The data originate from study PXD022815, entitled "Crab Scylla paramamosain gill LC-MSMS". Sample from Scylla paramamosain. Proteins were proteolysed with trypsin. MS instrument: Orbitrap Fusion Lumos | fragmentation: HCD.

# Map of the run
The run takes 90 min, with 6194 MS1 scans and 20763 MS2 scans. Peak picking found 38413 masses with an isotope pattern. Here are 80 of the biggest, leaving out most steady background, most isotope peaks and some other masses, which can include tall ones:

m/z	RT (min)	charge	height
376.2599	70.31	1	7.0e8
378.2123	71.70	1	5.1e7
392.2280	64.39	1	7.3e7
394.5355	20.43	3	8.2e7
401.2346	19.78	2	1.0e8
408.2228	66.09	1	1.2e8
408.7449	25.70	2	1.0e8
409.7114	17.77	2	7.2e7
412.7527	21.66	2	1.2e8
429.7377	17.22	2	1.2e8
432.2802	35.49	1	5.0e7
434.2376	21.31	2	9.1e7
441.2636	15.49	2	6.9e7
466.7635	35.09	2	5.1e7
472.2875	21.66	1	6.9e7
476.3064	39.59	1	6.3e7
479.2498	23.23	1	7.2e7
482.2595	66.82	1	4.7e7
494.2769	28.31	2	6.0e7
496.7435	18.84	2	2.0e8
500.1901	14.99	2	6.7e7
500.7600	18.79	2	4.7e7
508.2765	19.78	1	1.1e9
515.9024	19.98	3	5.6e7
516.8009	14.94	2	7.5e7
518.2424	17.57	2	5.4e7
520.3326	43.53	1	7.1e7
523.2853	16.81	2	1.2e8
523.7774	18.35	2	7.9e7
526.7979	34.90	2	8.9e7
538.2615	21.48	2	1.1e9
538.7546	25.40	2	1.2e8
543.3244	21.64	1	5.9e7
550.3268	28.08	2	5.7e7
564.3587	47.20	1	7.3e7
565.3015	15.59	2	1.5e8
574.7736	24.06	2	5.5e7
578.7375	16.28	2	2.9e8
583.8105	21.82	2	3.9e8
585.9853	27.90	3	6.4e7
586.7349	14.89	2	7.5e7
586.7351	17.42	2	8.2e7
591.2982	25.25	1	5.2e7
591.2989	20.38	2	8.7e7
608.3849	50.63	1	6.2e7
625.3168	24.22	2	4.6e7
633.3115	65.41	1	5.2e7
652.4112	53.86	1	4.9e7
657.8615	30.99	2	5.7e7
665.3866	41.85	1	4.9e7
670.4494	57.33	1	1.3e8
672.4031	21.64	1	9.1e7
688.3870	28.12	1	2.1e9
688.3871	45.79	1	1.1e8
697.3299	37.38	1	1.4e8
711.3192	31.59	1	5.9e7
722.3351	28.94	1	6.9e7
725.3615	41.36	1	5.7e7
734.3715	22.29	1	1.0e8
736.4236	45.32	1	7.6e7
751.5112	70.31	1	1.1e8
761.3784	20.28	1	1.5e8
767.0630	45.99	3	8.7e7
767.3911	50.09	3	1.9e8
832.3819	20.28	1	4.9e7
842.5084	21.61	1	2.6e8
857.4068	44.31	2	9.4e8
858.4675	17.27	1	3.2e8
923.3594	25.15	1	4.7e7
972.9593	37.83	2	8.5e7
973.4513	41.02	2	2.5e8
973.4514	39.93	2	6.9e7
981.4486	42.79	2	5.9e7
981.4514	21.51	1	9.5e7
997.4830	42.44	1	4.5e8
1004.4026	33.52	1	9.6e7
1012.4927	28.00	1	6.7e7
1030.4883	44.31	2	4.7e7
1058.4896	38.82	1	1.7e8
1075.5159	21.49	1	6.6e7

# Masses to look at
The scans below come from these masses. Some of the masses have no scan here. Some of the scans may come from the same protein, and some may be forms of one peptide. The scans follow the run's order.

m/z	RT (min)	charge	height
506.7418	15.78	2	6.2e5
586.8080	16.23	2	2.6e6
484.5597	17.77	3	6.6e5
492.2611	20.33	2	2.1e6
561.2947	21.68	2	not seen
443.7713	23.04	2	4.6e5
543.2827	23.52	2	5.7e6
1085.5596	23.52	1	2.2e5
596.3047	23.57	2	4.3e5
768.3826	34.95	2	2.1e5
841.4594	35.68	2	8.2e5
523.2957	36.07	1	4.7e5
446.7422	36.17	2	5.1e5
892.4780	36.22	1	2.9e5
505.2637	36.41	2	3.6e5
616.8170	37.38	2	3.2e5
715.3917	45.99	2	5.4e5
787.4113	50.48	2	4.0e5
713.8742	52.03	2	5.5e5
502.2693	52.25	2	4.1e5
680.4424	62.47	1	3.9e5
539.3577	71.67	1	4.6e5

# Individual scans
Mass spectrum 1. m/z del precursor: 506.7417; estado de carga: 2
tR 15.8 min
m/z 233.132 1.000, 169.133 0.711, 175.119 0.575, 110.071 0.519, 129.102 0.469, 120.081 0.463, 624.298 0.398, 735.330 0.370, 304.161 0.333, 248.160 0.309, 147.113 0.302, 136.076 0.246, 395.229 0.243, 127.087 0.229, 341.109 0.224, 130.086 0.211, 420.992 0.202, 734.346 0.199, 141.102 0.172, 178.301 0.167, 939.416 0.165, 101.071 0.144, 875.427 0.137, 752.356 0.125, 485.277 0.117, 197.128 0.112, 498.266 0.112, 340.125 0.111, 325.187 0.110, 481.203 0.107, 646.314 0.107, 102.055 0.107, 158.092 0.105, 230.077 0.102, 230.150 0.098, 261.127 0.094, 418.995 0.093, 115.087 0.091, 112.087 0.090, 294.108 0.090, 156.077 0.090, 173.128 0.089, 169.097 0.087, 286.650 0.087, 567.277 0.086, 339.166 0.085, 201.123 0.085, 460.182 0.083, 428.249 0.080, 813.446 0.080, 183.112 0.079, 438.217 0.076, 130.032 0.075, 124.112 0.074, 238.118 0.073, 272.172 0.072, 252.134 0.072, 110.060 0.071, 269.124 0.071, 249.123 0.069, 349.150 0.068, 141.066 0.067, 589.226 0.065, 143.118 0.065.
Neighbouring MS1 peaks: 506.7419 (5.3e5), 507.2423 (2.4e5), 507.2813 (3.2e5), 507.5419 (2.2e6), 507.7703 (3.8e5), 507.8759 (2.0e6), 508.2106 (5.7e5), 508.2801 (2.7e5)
Likeliest peptide: M[Oxidation]IQGGDFTK [firm]
Protein: Peptidyl-prolyl cis-trans isomerase (O3P69_019749, A0AAW0SYE8)
Annotation: imm(Q) at 101.071, imm(F) at 120.081, y1-H2O at 129.102, y1-NH3 at 130.086, y1 at 147.113, b2-CH4SO at 197.128, int GGD at 230.077, y2-H2O at 230.150, a2 at 233.132, y2 at 248.160, b2 at 261.127, b3-CH4SO at 325.187, y3 at 395.229, y5 at 567.277, y6 at 624.298, y7-H2O at 734.346, y7-NH3 at 735.330, y7 at 752.356

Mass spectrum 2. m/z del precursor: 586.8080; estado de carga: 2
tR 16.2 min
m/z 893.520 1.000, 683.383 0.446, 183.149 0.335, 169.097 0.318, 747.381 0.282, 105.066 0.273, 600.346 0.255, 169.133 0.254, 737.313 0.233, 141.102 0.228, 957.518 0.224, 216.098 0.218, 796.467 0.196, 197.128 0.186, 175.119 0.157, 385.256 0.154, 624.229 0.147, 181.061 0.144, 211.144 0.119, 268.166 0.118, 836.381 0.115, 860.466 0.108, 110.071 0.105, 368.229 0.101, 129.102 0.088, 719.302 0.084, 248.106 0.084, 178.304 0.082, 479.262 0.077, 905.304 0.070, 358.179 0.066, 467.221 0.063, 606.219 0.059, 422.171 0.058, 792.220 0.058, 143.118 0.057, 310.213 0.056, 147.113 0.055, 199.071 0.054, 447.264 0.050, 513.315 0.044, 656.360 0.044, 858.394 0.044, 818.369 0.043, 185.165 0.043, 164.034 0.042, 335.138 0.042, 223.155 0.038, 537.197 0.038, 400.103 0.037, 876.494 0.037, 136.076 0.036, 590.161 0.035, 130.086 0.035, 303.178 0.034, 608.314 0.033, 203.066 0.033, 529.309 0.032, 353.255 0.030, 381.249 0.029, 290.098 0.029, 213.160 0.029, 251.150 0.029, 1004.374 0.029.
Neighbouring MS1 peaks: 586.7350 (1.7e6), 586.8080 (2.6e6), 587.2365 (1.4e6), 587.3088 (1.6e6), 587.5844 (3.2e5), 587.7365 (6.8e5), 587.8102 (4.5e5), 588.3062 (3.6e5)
Likeliest peptide: SQPIM[Oxidation]SQPLR [firm]
Protein: Uncharacterized protein (O3P69_004766, A0AAW0UAZ8)
Annotation: y1 at 175.119, b2-NH3 at 199.071, b2 at 216.098, int PIM[Oxidation] at 358.179, y3-NH3 at 368.229, y3 at 385.256, y8-CH4SO++ at 447.264, y8++ at 479.262, y4 at 513.315, y5 at 600.346, y6-CH4SO at 683.383, y6 at 747.381, y7-CH4SO at 796.467, y7 at 860.466, y8-CH4SO at 893.520, y8 at 957.518

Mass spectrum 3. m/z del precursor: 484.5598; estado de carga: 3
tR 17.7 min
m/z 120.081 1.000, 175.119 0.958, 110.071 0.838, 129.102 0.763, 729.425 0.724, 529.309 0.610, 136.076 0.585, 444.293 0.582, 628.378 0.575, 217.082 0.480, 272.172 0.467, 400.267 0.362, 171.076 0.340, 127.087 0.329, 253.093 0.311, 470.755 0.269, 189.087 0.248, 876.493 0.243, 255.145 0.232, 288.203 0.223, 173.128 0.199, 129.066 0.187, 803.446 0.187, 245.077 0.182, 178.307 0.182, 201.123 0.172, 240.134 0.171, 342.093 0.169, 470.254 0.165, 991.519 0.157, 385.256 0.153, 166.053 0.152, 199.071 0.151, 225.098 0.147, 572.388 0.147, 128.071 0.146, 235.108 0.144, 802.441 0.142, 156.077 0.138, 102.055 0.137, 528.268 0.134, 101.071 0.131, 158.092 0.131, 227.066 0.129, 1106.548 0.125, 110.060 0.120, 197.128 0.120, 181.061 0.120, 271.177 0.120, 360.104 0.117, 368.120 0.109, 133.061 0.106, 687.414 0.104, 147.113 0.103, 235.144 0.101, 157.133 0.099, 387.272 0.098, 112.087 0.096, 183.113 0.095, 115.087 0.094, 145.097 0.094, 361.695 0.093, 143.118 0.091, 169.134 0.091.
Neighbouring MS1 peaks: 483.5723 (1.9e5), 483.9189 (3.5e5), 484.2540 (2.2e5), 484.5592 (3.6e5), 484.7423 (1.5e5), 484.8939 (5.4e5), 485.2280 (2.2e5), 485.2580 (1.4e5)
Likeliest peptide: TDEDDFTVEKPR [firm]
Protein: protein-glutamine gamma-glutamyltransferase (O3P69_015979, A0AAW0T978)
Annotation: imm(E) at 102.055, imm(R-NH3) at 112.087, imm(F) at 120.081, y1-NH3 at 158.092, int TV-CO at 173.128, y1 at 175.119, int TV-H2O at 183.113, a2 at 189.087, b2-H2O at 199.071, int TV at 201.123, b2 at 217.082, int DE-H2O at 227.066, int DE at 245.077, y2-NH3 at 255.145, y2 at 272.172, int DED-H2O at 342.093, int DED at 360.104, y3 at 400.267, y4 at 529.309, y5 at 628.378, y6 at 729.425, y7 at 876.493, y8 at 991.519, y9 at 1106.548

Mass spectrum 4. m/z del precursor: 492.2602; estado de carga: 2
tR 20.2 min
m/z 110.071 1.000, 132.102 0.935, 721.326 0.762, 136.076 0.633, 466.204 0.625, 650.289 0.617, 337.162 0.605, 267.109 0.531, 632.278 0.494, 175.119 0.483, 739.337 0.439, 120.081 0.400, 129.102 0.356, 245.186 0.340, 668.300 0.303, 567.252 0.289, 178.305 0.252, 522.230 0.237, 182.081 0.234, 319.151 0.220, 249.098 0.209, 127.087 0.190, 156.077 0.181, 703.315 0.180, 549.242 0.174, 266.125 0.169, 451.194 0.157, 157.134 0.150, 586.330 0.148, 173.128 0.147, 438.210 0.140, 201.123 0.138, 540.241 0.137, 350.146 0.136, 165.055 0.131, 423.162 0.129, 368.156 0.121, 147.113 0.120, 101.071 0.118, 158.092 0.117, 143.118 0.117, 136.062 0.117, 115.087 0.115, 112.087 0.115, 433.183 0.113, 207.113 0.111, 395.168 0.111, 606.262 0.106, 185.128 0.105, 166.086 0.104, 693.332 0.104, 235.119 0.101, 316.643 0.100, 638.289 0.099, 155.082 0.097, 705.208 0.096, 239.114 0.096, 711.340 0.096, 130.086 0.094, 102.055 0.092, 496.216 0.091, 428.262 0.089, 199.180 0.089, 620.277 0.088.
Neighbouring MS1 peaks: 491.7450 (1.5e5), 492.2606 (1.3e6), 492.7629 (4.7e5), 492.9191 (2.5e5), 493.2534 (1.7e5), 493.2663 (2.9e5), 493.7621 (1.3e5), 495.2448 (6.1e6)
Likeliest peptide: AQHETTALL [firm]
Protein: Large ribosomal subunit protein eL33 (O3P69_017213, A0AAW0TVC5)
Annotation: imm(Q) at 101.071, imm(E) at 102.055, imm(H) at 110.071, y1 at 132.102, int AL-CO at 157.134, int AL at 185.128, int HE-CO at 239.114, y2 at 245.186, int HE-H2O at 249.098, int QH at 266.125, int HE at 267.109, b3-H2O at 319.151, b3 at 337.162, int HET-H2O at 350.146, int HET at 368.156, int QHE at 395.168, a4 at 438.210, b4 at 466.204, int QHET at 496.216, b5-H2O at 549.242, b5 at 567.252, b6-H2O at 650.289, b6 at 668.300, a7 at 711.340, b7-H2O at 721.326, b7 at 739.337

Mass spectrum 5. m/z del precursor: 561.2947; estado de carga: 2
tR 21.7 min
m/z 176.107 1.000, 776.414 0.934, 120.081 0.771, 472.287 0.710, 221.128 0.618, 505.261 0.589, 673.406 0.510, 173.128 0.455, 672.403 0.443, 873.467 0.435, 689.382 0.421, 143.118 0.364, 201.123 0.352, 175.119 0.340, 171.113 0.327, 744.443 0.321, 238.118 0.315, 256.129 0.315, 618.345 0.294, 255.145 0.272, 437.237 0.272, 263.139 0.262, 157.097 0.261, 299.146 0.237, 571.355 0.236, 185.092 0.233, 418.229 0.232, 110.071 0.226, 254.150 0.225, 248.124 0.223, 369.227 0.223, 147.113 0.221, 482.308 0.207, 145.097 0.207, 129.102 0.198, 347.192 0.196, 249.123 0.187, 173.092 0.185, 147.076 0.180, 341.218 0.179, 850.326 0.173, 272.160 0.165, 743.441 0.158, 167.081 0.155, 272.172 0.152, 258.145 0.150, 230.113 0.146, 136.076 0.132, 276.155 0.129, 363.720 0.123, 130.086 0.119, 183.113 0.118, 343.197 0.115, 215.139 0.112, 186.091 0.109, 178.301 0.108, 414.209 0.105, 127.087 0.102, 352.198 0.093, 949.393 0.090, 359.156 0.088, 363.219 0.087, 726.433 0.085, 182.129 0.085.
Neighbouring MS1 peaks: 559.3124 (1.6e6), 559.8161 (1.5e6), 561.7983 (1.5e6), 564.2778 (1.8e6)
Likeliest peptide: FTPSAISAAEK [firm]
Protein: ATP synthase subunit gamma (O3P69_007972, A0AAW0T0H7)
Annotation: imm(F) at 120.081, y1-H2O at 129.102, y1-NH3 at 130.086, y1 at 147.113, a2 at 221.128, int SAA at 230.113, int PSA-H2O at 238.118, b2 at 249.123, int SAI-H2O at 254.150, int PSA at 256.129, y2-H2O at 258.145, int SAI at 272.160, y2 at 276.155, int AISA at 343.197, y3 at 347.192, int SAAE at 359.156, y4 at 418.229, y9++ at 437.237, y5 at 505.261, y6 at 618.345, y7 at 689.382, y8 at 776.414, y9 at 873.467

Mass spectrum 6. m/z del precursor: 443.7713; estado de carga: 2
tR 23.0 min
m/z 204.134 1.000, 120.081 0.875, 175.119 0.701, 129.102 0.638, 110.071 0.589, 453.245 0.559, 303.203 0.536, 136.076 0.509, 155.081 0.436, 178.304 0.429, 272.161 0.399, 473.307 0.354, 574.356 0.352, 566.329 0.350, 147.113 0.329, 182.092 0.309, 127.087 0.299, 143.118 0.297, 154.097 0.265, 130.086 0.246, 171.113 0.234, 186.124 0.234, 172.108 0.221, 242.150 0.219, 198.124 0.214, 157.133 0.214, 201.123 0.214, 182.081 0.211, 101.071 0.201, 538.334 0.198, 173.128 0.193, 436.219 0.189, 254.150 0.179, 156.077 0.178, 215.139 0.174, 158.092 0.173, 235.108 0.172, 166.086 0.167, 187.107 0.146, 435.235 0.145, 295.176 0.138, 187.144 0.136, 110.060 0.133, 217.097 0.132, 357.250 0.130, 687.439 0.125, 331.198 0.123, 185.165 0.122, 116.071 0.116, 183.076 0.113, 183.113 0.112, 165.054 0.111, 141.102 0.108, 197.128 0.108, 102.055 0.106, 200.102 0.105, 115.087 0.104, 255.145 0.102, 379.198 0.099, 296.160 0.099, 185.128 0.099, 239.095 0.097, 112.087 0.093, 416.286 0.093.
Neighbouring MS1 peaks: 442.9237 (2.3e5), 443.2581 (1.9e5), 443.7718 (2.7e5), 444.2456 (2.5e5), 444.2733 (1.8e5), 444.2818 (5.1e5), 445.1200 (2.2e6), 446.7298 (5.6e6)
Likeliest peptide: QALTGLVGK [firm]
Protein: Trifunctional enzyme subunit beta, mitochondrial (O3P69_006946, A0AAW0U3G7)
Annotation: a1 at 101.071, y1-H2O at 129.102, y1-NH3 at 130.086, y1 at 147.113, a2 at 172.108, b2-H2O at 182.092, b2-NH3 at 183.076, y2-H2O at 186.124, y2-NH3 at 187.107, b2 at 200.102, y2 at 204.134, int LTG-H2O at 254.150, int LTG at 272.161, b3-H2O at 295.176, b3-NH3 at 296.160, y3 at 303.203, y4 at 416.286, b5-H2O at 453.245, y5 at 473.307, b6-H2O at 566.329, y6 at 574.356, y7 at 687.439

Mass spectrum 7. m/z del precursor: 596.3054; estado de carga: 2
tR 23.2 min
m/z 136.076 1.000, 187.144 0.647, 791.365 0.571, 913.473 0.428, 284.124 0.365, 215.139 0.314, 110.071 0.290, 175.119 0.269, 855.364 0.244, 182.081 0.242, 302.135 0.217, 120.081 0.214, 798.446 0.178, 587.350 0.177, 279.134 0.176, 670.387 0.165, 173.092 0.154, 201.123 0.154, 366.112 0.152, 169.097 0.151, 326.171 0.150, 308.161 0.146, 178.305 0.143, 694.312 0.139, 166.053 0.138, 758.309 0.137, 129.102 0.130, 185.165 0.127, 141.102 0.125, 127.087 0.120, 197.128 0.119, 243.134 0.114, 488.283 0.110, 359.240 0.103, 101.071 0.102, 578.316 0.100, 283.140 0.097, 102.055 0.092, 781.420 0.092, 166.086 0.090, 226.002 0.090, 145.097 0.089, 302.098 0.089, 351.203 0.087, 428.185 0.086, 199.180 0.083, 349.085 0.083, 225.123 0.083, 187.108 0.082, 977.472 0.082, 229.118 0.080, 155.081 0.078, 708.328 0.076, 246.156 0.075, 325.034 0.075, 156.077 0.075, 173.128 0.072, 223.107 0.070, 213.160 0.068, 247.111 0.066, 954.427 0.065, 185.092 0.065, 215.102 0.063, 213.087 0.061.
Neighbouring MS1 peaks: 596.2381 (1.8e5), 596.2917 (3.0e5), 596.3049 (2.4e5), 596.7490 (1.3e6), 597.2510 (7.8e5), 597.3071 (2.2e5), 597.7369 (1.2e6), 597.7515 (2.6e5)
Likeliest peptide: TLDQM[Oxidation]VEIAR [firm]
Protein: Large ribosomal subunit protein uL11 (O3P69_020042, A0AAW0TJL9)
Annotation: imm(Q) at 101.071, imm(E) at 102.055, y1 at 175.119, a2 at 187.144, b2-H2O at 197.128, b2 at 215.139, y2 at 246.156, y3 at 359.240, y4 at 488.283, y5 at 587.350, y6-CH4SO at 670.387, y7-CH4SO at 798.446, y8-CH4SO at 913.473, y8 at 977.472

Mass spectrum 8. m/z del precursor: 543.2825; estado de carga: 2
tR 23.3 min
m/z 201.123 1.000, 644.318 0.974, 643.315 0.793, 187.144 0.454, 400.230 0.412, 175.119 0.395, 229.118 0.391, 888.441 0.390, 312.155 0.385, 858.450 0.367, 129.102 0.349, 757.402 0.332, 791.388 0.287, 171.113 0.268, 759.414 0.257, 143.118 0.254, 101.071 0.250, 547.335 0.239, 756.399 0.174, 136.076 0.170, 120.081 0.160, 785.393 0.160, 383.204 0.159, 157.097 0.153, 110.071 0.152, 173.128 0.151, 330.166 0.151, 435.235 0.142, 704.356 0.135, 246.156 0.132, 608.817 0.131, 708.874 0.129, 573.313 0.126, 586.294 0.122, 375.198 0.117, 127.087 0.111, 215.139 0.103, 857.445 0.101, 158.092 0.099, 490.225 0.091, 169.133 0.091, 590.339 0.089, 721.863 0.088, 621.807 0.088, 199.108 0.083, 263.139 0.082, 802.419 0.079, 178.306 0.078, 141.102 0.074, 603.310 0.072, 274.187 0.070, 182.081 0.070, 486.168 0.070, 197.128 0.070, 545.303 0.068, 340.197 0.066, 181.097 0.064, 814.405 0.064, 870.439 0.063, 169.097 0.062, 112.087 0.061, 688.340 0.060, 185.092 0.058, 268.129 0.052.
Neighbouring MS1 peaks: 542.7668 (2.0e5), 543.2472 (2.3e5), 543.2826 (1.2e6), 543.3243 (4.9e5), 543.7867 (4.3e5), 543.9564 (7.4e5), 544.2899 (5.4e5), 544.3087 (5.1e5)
Likeliest peptide: DITIGGEPAGR [firm]
Protein: Peptidyl-prolyl cis-trans isomerase (O3P69_019749, A0AAW0SYE8)
Annotation: imm(R-NH3) at 112.087, y1-NH3 at 158.092, y1 at 175.119, a2 at 201.123, b2 at 229.118, b3-H2O at 312.155, b3 at 330.166, y4-NH3 at 383.204, y4 at 400.230, y6 at 586.294, y7 at 643.315, y8 at 756.399, y9 at 857.445

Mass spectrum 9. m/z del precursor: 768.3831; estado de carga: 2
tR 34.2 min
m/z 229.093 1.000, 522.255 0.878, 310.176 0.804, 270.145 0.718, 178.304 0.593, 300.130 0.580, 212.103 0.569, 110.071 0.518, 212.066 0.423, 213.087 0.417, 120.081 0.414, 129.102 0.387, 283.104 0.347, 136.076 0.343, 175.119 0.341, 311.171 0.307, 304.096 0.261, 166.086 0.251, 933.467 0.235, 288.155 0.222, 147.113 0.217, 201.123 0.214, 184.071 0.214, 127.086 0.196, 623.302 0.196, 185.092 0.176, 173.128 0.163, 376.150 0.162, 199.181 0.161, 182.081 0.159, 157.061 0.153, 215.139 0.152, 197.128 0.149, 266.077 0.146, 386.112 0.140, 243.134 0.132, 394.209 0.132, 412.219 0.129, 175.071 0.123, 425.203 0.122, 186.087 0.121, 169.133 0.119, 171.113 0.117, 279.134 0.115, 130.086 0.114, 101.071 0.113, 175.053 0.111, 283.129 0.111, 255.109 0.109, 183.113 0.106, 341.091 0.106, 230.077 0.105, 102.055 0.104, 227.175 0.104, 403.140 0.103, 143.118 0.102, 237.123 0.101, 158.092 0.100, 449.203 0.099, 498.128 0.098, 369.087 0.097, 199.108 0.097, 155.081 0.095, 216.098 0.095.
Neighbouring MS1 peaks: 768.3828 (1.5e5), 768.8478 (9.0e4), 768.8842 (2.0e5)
Likeliest peptide: SSLLSDPNVTPDYK [firm]
Protein: NADH dehydrogenase [ubiquinone] 1 beta subcomplex subunit 7 (O3P69_019511, A0AAW0SY00)
Annotation: y1-H2O at 129.102, y1-NH3 at 130.086, imm(Y) at 136.076, y1 at 147.113, b2-H2O at 157.061, b2 at 175.071, b3-H2O at 270.145, b3 at 288.155, y2 at 310.176, int PNV at 311.171, int PDY at 376.150, int PNVT at 412.219, y3 at 425.203, y4 at 522.255, y5 at 623.302, y8 at 933.467

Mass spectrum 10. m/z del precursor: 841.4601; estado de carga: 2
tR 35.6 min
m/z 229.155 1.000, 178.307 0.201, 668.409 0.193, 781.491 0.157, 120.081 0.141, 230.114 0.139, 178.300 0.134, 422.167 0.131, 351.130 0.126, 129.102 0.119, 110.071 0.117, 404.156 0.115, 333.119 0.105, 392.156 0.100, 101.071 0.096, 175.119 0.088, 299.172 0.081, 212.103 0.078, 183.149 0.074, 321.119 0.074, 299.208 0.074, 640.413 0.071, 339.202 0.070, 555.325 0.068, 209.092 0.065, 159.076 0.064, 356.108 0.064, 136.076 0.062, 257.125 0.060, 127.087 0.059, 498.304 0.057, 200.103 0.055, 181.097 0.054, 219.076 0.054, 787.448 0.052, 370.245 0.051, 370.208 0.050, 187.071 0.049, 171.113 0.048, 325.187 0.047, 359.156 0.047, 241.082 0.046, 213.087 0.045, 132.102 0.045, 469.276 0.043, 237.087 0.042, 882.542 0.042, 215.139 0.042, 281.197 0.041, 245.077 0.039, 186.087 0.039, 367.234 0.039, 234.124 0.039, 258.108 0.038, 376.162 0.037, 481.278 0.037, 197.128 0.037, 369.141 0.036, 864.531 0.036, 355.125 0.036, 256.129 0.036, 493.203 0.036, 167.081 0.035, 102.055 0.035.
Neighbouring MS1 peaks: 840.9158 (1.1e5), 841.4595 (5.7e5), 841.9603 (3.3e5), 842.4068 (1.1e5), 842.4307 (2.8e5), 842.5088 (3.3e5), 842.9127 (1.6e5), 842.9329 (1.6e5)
Likeliest peptide: KAVAQGLITQEDAQPL [firm]
Protein: Antilipopolysaccharide factor 2 (O3P69_002060, E7CN59)
Annotation: imm(Q) at 101.071, imm(E) at 102.055, y1 at 132.102, y2 at 229.155, int AQG at 257.125, b3-H2O at 281.197, int VAQ at 299.172, b3 at 299.208, y3-H2O at 339.202, int TQE at 359.156, int AVAQ at 370.208, b4 at 370.245, b5-NH3 at 481.278, b5 at 498.304, b6 at 555.325, a7 at 640.413, b7 at 668.409, b8 at 781.491, b9-H2O at 864.531, b9 at 882.542

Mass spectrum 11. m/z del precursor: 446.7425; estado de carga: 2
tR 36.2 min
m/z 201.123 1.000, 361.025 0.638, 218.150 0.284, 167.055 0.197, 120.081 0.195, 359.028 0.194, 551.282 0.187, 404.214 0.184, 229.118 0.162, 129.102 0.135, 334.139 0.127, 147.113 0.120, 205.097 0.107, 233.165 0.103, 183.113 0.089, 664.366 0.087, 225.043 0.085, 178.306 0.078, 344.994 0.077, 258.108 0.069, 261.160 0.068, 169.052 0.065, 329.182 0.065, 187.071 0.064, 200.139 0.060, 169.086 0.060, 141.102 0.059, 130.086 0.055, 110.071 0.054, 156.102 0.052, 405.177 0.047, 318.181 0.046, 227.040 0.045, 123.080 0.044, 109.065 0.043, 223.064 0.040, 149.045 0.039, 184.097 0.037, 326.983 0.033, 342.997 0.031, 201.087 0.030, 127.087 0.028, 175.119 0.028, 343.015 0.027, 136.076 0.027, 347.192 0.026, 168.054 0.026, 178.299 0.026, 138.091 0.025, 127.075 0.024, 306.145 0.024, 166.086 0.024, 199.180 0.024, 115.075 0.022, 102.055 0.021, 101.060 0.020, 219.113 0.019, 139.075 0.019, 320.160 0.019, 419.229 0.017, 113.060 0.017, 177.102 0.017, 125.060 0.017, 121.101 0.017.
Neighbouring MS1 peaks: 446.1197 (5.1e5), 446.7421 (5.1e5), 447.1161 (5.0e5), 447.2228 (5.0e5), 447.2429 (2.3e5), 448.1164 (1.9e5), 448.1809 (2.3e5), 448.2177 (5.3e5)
Likeliest peptide: DLLFGEAK [firm]
Protein: Antilipopolysaccharide factor 2 (O3P69_002060, E7CN59)
Annotation: imm(E) at 102.055, imm(F) at 120.081, y1-H2O at 129.102, y1-NH3 at 130.086, y1 at 147.113, int FG-CO at 177.102, int GE at 187.071, y2-H2O at 200.139, int EA at 201.087, a2 at 201.123, int FG at 205.097, y2 at 218.150, b2 at 229.118, int LF-CO at 233.165, int GEA at 258.108, int LF at 261.160, int LFG at 318.181, y3-H2O at 329.182, int FGE at 334.139, y3 at 347.192, y4 at 404.214, int FGEA at 405.177, y5 at 551.282, y6 at 664.366

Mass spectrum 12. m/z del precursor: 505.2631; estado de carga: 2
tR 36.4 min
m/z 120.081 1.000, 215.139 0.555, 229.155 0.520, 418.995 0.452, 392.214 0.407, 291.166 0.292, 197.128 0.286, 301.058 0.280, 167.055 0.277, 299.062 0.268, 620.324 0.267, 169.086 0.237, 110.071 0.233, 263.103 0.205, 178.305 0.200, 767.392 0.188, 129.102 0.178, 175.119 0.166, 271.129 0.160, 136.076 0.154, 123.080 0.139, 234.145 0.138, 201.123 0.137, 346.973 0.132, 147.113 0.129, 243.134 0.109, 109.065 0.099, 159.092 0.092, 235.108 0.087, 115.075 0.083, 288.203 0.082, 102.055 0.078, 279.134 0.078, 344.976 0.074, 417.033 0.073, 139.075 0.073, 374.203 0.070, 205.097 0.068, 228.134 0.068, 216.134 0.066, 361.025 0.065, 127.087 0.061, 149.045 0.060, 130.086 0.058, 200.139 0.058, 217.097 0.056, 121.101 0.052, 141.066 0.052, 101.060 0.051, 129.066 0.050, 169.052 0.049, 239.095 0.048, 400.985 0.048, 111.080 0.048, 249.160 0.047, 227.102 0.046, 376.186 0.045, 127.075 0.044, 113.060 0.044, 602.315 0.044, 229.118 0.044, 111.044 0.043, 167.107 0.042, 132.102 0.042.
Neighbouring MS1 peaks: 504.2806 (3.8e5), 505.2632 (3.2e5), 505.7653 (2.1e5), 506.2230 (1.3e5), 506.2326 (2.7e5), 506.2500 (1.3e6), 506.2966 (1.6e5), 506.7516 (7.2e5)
Likeliest peptide: ELFDITGSK [firm]
Protein: protein-glutamine gamma-glutamyltransferase (O3P69_015979, A0AAW0T978)
Annotation: a1 at 102.055, imm(F) at 120.081, y1-H2O at 129.102, y1-NH3 at 130.086, y1 at 147.113, a2 at 215.139, y2-H2O at 216.134, y2 at 234.145, b2 at 243.134, y3 at 291.166, y4-H2O at 374.203, int LFD at 376.186, y4 at 392.214, y6-H2O at 602.315, y6 at 620.324, y7 at 767.392

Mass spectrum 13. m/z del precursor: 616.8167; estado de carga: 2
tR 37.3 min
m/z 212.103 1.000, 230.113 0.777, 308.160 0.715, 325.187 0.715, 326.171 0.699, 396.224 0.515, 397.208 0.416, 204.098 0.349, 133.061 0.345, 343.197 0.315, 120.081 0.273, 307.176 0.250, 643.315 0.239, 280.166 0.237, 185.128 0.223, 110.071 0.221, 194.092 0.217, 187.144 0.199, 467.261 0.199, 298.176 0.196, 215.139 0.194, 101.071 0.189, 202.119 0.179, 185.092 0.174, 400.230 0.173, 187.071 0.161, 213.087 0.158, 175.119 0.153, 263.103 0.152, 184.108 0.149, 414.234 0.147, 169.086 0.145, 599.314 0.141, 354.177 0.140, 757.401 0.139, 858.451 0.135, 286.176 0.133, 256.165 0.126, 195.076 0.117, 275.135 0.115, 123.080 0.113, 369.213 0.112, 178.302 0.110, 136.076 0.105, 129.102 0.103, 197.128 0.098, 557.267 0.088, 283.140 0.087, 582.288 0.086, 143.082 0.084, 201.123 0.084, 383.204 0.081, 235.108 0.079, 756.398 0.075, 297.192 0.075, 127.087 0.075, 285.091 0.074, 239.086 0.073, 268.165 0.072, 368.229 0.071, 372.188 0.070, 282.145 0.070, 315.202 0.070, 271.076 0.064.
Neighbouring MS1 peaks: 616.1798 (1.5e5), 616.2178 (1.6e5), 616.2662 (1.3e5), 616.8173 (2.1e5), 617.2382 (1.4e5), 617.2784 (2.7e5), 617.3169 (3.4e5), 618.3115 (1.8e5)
Compared with scan 8, this peptide measures about 147.07 Da heavier. Shared peaks include that scan's y1, y4, y7 and y8.
Likeliest peptide: FDITIGGEPAGR [good]
Protein: Peptidyl-prolyl cis-trans isomerase (O3P69_019749, A0AAW0SYE8)
Annotation: imm(F) at 120.081, y1 at 175.119, a2 at 235.108, b2 at 263.103, y4-NH3 at 383.204, y4 at 400.230, y7 at 643.315, y8 at 756.398

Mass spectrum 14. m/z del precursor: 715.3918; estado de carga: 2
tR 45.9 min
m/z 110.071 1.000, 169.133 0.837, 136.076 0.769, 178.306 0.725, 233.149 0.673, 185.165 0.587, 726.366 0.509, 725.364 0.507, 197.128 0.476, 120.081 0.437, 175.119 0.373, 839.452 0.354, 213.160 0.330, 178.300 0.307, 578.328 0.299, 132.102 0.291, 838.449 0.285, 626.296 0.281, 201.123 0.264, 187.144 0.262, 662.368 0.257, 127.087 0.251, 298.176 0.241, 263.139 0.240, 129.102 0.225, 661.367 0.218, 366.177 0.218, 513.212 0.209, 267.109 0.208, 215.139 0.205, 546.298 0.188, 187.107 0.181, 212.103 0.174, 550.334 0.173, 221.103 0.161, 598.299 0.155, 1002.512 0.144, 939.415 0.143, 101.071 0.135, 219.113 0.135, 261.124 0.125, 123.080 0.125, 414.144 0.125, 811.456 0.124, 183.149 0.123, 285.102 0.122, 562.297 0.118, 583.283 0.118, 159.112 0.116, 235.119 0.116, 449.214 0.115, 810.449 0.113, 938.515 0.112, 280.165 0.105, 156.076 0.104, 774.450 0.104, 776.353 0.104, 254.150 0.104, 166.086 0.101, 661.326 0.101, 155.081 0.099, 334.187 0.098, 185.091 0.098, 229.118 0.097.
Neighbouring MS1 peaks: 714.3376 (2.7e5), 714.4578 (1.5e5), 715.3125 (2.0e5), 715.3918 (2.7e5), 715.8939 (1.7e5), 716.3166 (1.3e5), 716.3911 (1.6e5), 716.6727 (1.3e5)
Likeliest peptide: VIVEHM[Oxidation]IYPVTL [firm]
Protein: RRM domain-containing protein (O3P69_020050, A0AAW0TKU6)
Annotation: imm(H) at 110.071, y1 at 132.102, imm(Y) at 136.076, a2 at 185.165, b2 at 213.160, y2-H2O at 215.139, y2 at 233.149, int PVT-H2O at 280.165, int PVT at 298.176, int VEH at 366.177, int EHM[Oxidation] at 414.144, int VEHM[Oxidation] at 513.212, a5 at 550.334, b5 at 578.328, b6-CH4SO at 661.367, b6 at 725.364, b7-CH4SO at 774.450, a7 at 810.449, b7 at 838.449

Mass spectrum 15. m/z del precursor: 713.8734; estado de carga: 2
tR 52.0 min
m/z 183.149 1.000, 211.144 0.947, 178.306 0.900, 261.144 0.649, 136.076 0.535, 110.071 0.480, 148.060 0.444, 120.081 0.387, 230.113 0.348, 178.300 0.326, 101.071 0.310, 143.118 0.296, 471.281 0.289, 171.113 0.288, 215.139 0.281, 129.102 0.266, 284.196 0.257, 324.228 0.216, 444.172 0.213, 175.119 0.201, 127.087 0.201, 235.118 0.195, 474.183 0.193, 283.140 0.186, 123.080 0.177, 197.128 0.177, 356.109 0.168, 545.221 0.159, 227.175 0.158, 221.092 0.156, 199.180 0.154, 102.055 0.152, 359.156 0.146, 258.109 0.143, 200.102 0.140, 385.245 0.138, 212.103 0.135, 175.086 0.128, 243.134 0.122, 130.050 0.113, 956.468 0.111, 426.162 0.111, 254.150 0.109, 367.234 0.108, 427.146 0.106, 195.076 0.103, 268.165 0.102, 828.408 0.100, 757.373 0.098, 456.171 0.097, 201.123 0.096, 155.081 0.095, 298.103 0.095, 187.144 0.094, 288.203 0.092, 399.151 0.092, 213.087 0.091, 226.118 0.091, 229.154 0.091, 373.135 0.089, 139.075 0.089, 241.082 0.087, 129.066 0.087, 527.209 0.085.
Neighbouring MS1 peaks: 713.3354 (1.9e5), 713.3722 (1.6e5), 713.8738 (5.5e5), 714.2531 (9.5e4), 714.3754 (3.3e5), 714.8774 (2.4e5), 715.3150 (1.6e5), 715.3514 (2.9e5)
Likeliest peptide: GLITQEDAQPLLE [firm]
Protein: Antilipopolysaccharide factor 2 (O3P69_002060, E7CN59)
Annotation: imm(Q) at 101.071, imm(E) at 102.055, y1-H2O at 130.050, a2 at 143.118, y1 at 148.060, b2 at 171.113, y2-H2O at 243.134, y2 at 261.144, b3 at 284.196, int PLL at 324.228, int TQE at 359.156, b4-H2O at 367.234, int QED at 373.135, b4 at 385.245, int QEDA at 444.172, y4 at 471.281, int TQED at 474.183, b7 at 757.373, b8 at 828.408, b9 at 956.468

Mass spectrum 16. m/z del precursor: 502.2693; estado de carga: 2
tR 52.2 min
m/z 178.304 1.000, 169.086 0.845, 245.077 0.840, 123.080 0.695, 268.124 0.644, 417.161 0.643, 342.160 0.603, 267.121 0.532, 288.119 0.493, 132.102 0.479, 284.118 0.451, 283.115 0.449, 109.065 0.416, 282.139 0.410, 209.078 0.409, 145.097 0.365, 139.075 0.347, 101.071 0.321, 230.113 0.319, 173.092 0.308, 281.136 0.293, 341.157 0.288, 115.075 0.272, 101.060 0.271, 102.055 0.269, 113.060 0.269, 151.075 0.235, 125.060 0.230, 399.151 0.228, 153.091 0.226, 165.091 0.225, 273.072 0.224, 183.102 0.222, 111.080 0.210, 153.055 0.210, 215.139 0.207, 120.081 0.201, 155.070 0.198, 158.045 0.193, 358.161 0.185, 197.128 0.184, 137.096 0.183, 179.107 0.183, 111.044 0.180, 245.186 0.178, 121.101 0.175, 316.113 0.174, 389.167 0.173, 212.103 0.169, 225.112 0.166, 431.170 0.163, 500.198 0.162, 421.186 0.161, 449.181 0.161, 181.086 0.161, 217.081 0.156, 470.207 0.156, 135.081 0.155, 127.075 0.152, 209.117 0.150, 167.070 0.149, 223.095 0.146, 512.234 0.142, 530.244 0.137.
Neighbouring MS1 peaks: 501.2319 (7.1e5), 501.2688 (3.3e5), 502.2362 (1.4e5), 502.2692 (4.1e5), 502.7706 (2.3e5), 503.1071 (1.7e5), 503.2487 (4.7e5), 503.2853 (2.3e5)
Likeliest peptide: TADEITQIL [firm]
Protein: Uncharacterized protein (D2DT04)
Annotation: imm(Q) at 101.071, imm(E) at 102.055, y1 at 132.102, a2 at 145.097, b2 at 173.092, y2 at 245.186, b3 at 288.119, a4 at 389.167, b4-H2O at 399.151, b4 at 417.161, b5-H2O at 512.234, b5 at 530.244

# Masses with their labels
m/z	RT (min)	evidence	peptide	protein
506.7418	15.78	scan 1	M[Oxidation]IQGGDFTK	Peptidyl-prolyl cis-trans isomerase (A0AAW0SYE8)
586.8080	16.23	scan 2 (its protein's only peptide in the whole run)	SQPIM[Oxidation]SQPLR	Uncharacterized protein (A0AAW0UAZ8) (rests on one peptide)
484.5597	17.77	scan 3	TDEDDFTVEKPR	protein-glutamine gamma-glutamyltransferase (A0AAW0T978)
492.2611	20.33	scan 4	AQHETTALL	Large ribosomal subunit protein eL33 (A0AAW0TVC5)
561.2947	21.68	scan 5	FTPSAISAAEK	ATP synthase subunit gamma (A0AAW0T0H7)
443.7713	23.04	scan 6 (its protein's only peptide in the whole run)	QALTGLVGK	Trifunctional enzyme subunit beta, mitochondrial (A0AAW0U3G7) (rests on one peptide)
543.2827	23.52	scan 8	DITIGGEPAGR	Peptidyl-prolyl cis-trans isomerase (A0AAW0SYE8)
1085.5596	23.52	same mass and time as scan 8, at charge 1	DITIGGEPAGR	Peptidyl-prolyl cis-trans isomerase (A0AAW0SYE8)
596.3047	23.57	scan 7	TLDQM[Oxidation]VEIAR	Large ribosomal subunit protein uL11 (A0AAW0TJL9)
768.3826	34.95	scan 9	SSLLSDPNVTPDYK	NADH dehydrogenase [ubiquinone] 1 beta subcomplex subunit 7 (A0AAW0SY00)
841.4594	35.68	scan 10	KAVAQGLITQEDAQPL	Antilipopolysaccharide factor 2 (E7CN59)
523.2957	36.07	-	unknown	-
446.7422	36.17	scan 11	DLLFGEAK	Antilipopolysaccharide factor 2 (E7CN59)
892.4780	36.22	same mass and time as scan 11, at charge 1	DLLFGEAK	Antilipopolysaccharide factor 2 (E7CN59)
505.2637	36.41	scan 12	ELFDITGSK	protein-glutamine gamma-glutamyltransferase (A0AAW0T978)
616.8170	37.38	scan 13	FDITIGGEPAGR	Peptidyl-prolyl cis-trans isomerase (A0AAW0SYE8)
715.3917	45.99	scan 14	VIVEHM[Oxidation]IYPVTL	RRM domain-containing protein (A0AAW0TKU6)
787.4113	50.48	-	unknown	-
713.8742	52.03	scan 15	GLITQEDAQPLLE	Antilipopolysaccharide factor 2 (E7CN59)
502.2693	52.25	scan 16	TADEITQIL	Uncharacterized protein (D2DT04)
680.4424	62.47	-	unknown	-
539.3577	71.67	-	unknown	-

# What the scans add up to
- Scans 1, 8 and 13: 3 peptides of Peptidyl-prolyl cis-trans isomerase (O3P69_019749, A0AAW0SYE8). These scans cover residues 35-46 and 88-96 of its 209 residues.
- Scans 3 and 12: 2 peptides of protein-glutamine gamma-glutamyltransferase (O3P69_015979, A0AAW0T978). These scans cover residues 641-652 and 735-743 of its 751 residues.
- Scans 10, 11 and 15: 3 peptides of Antilipopolysaccharide factor 2 (O3P69_002060, E7CN59). These scans cover residues 25-32 and 98-115 of its 115 residues.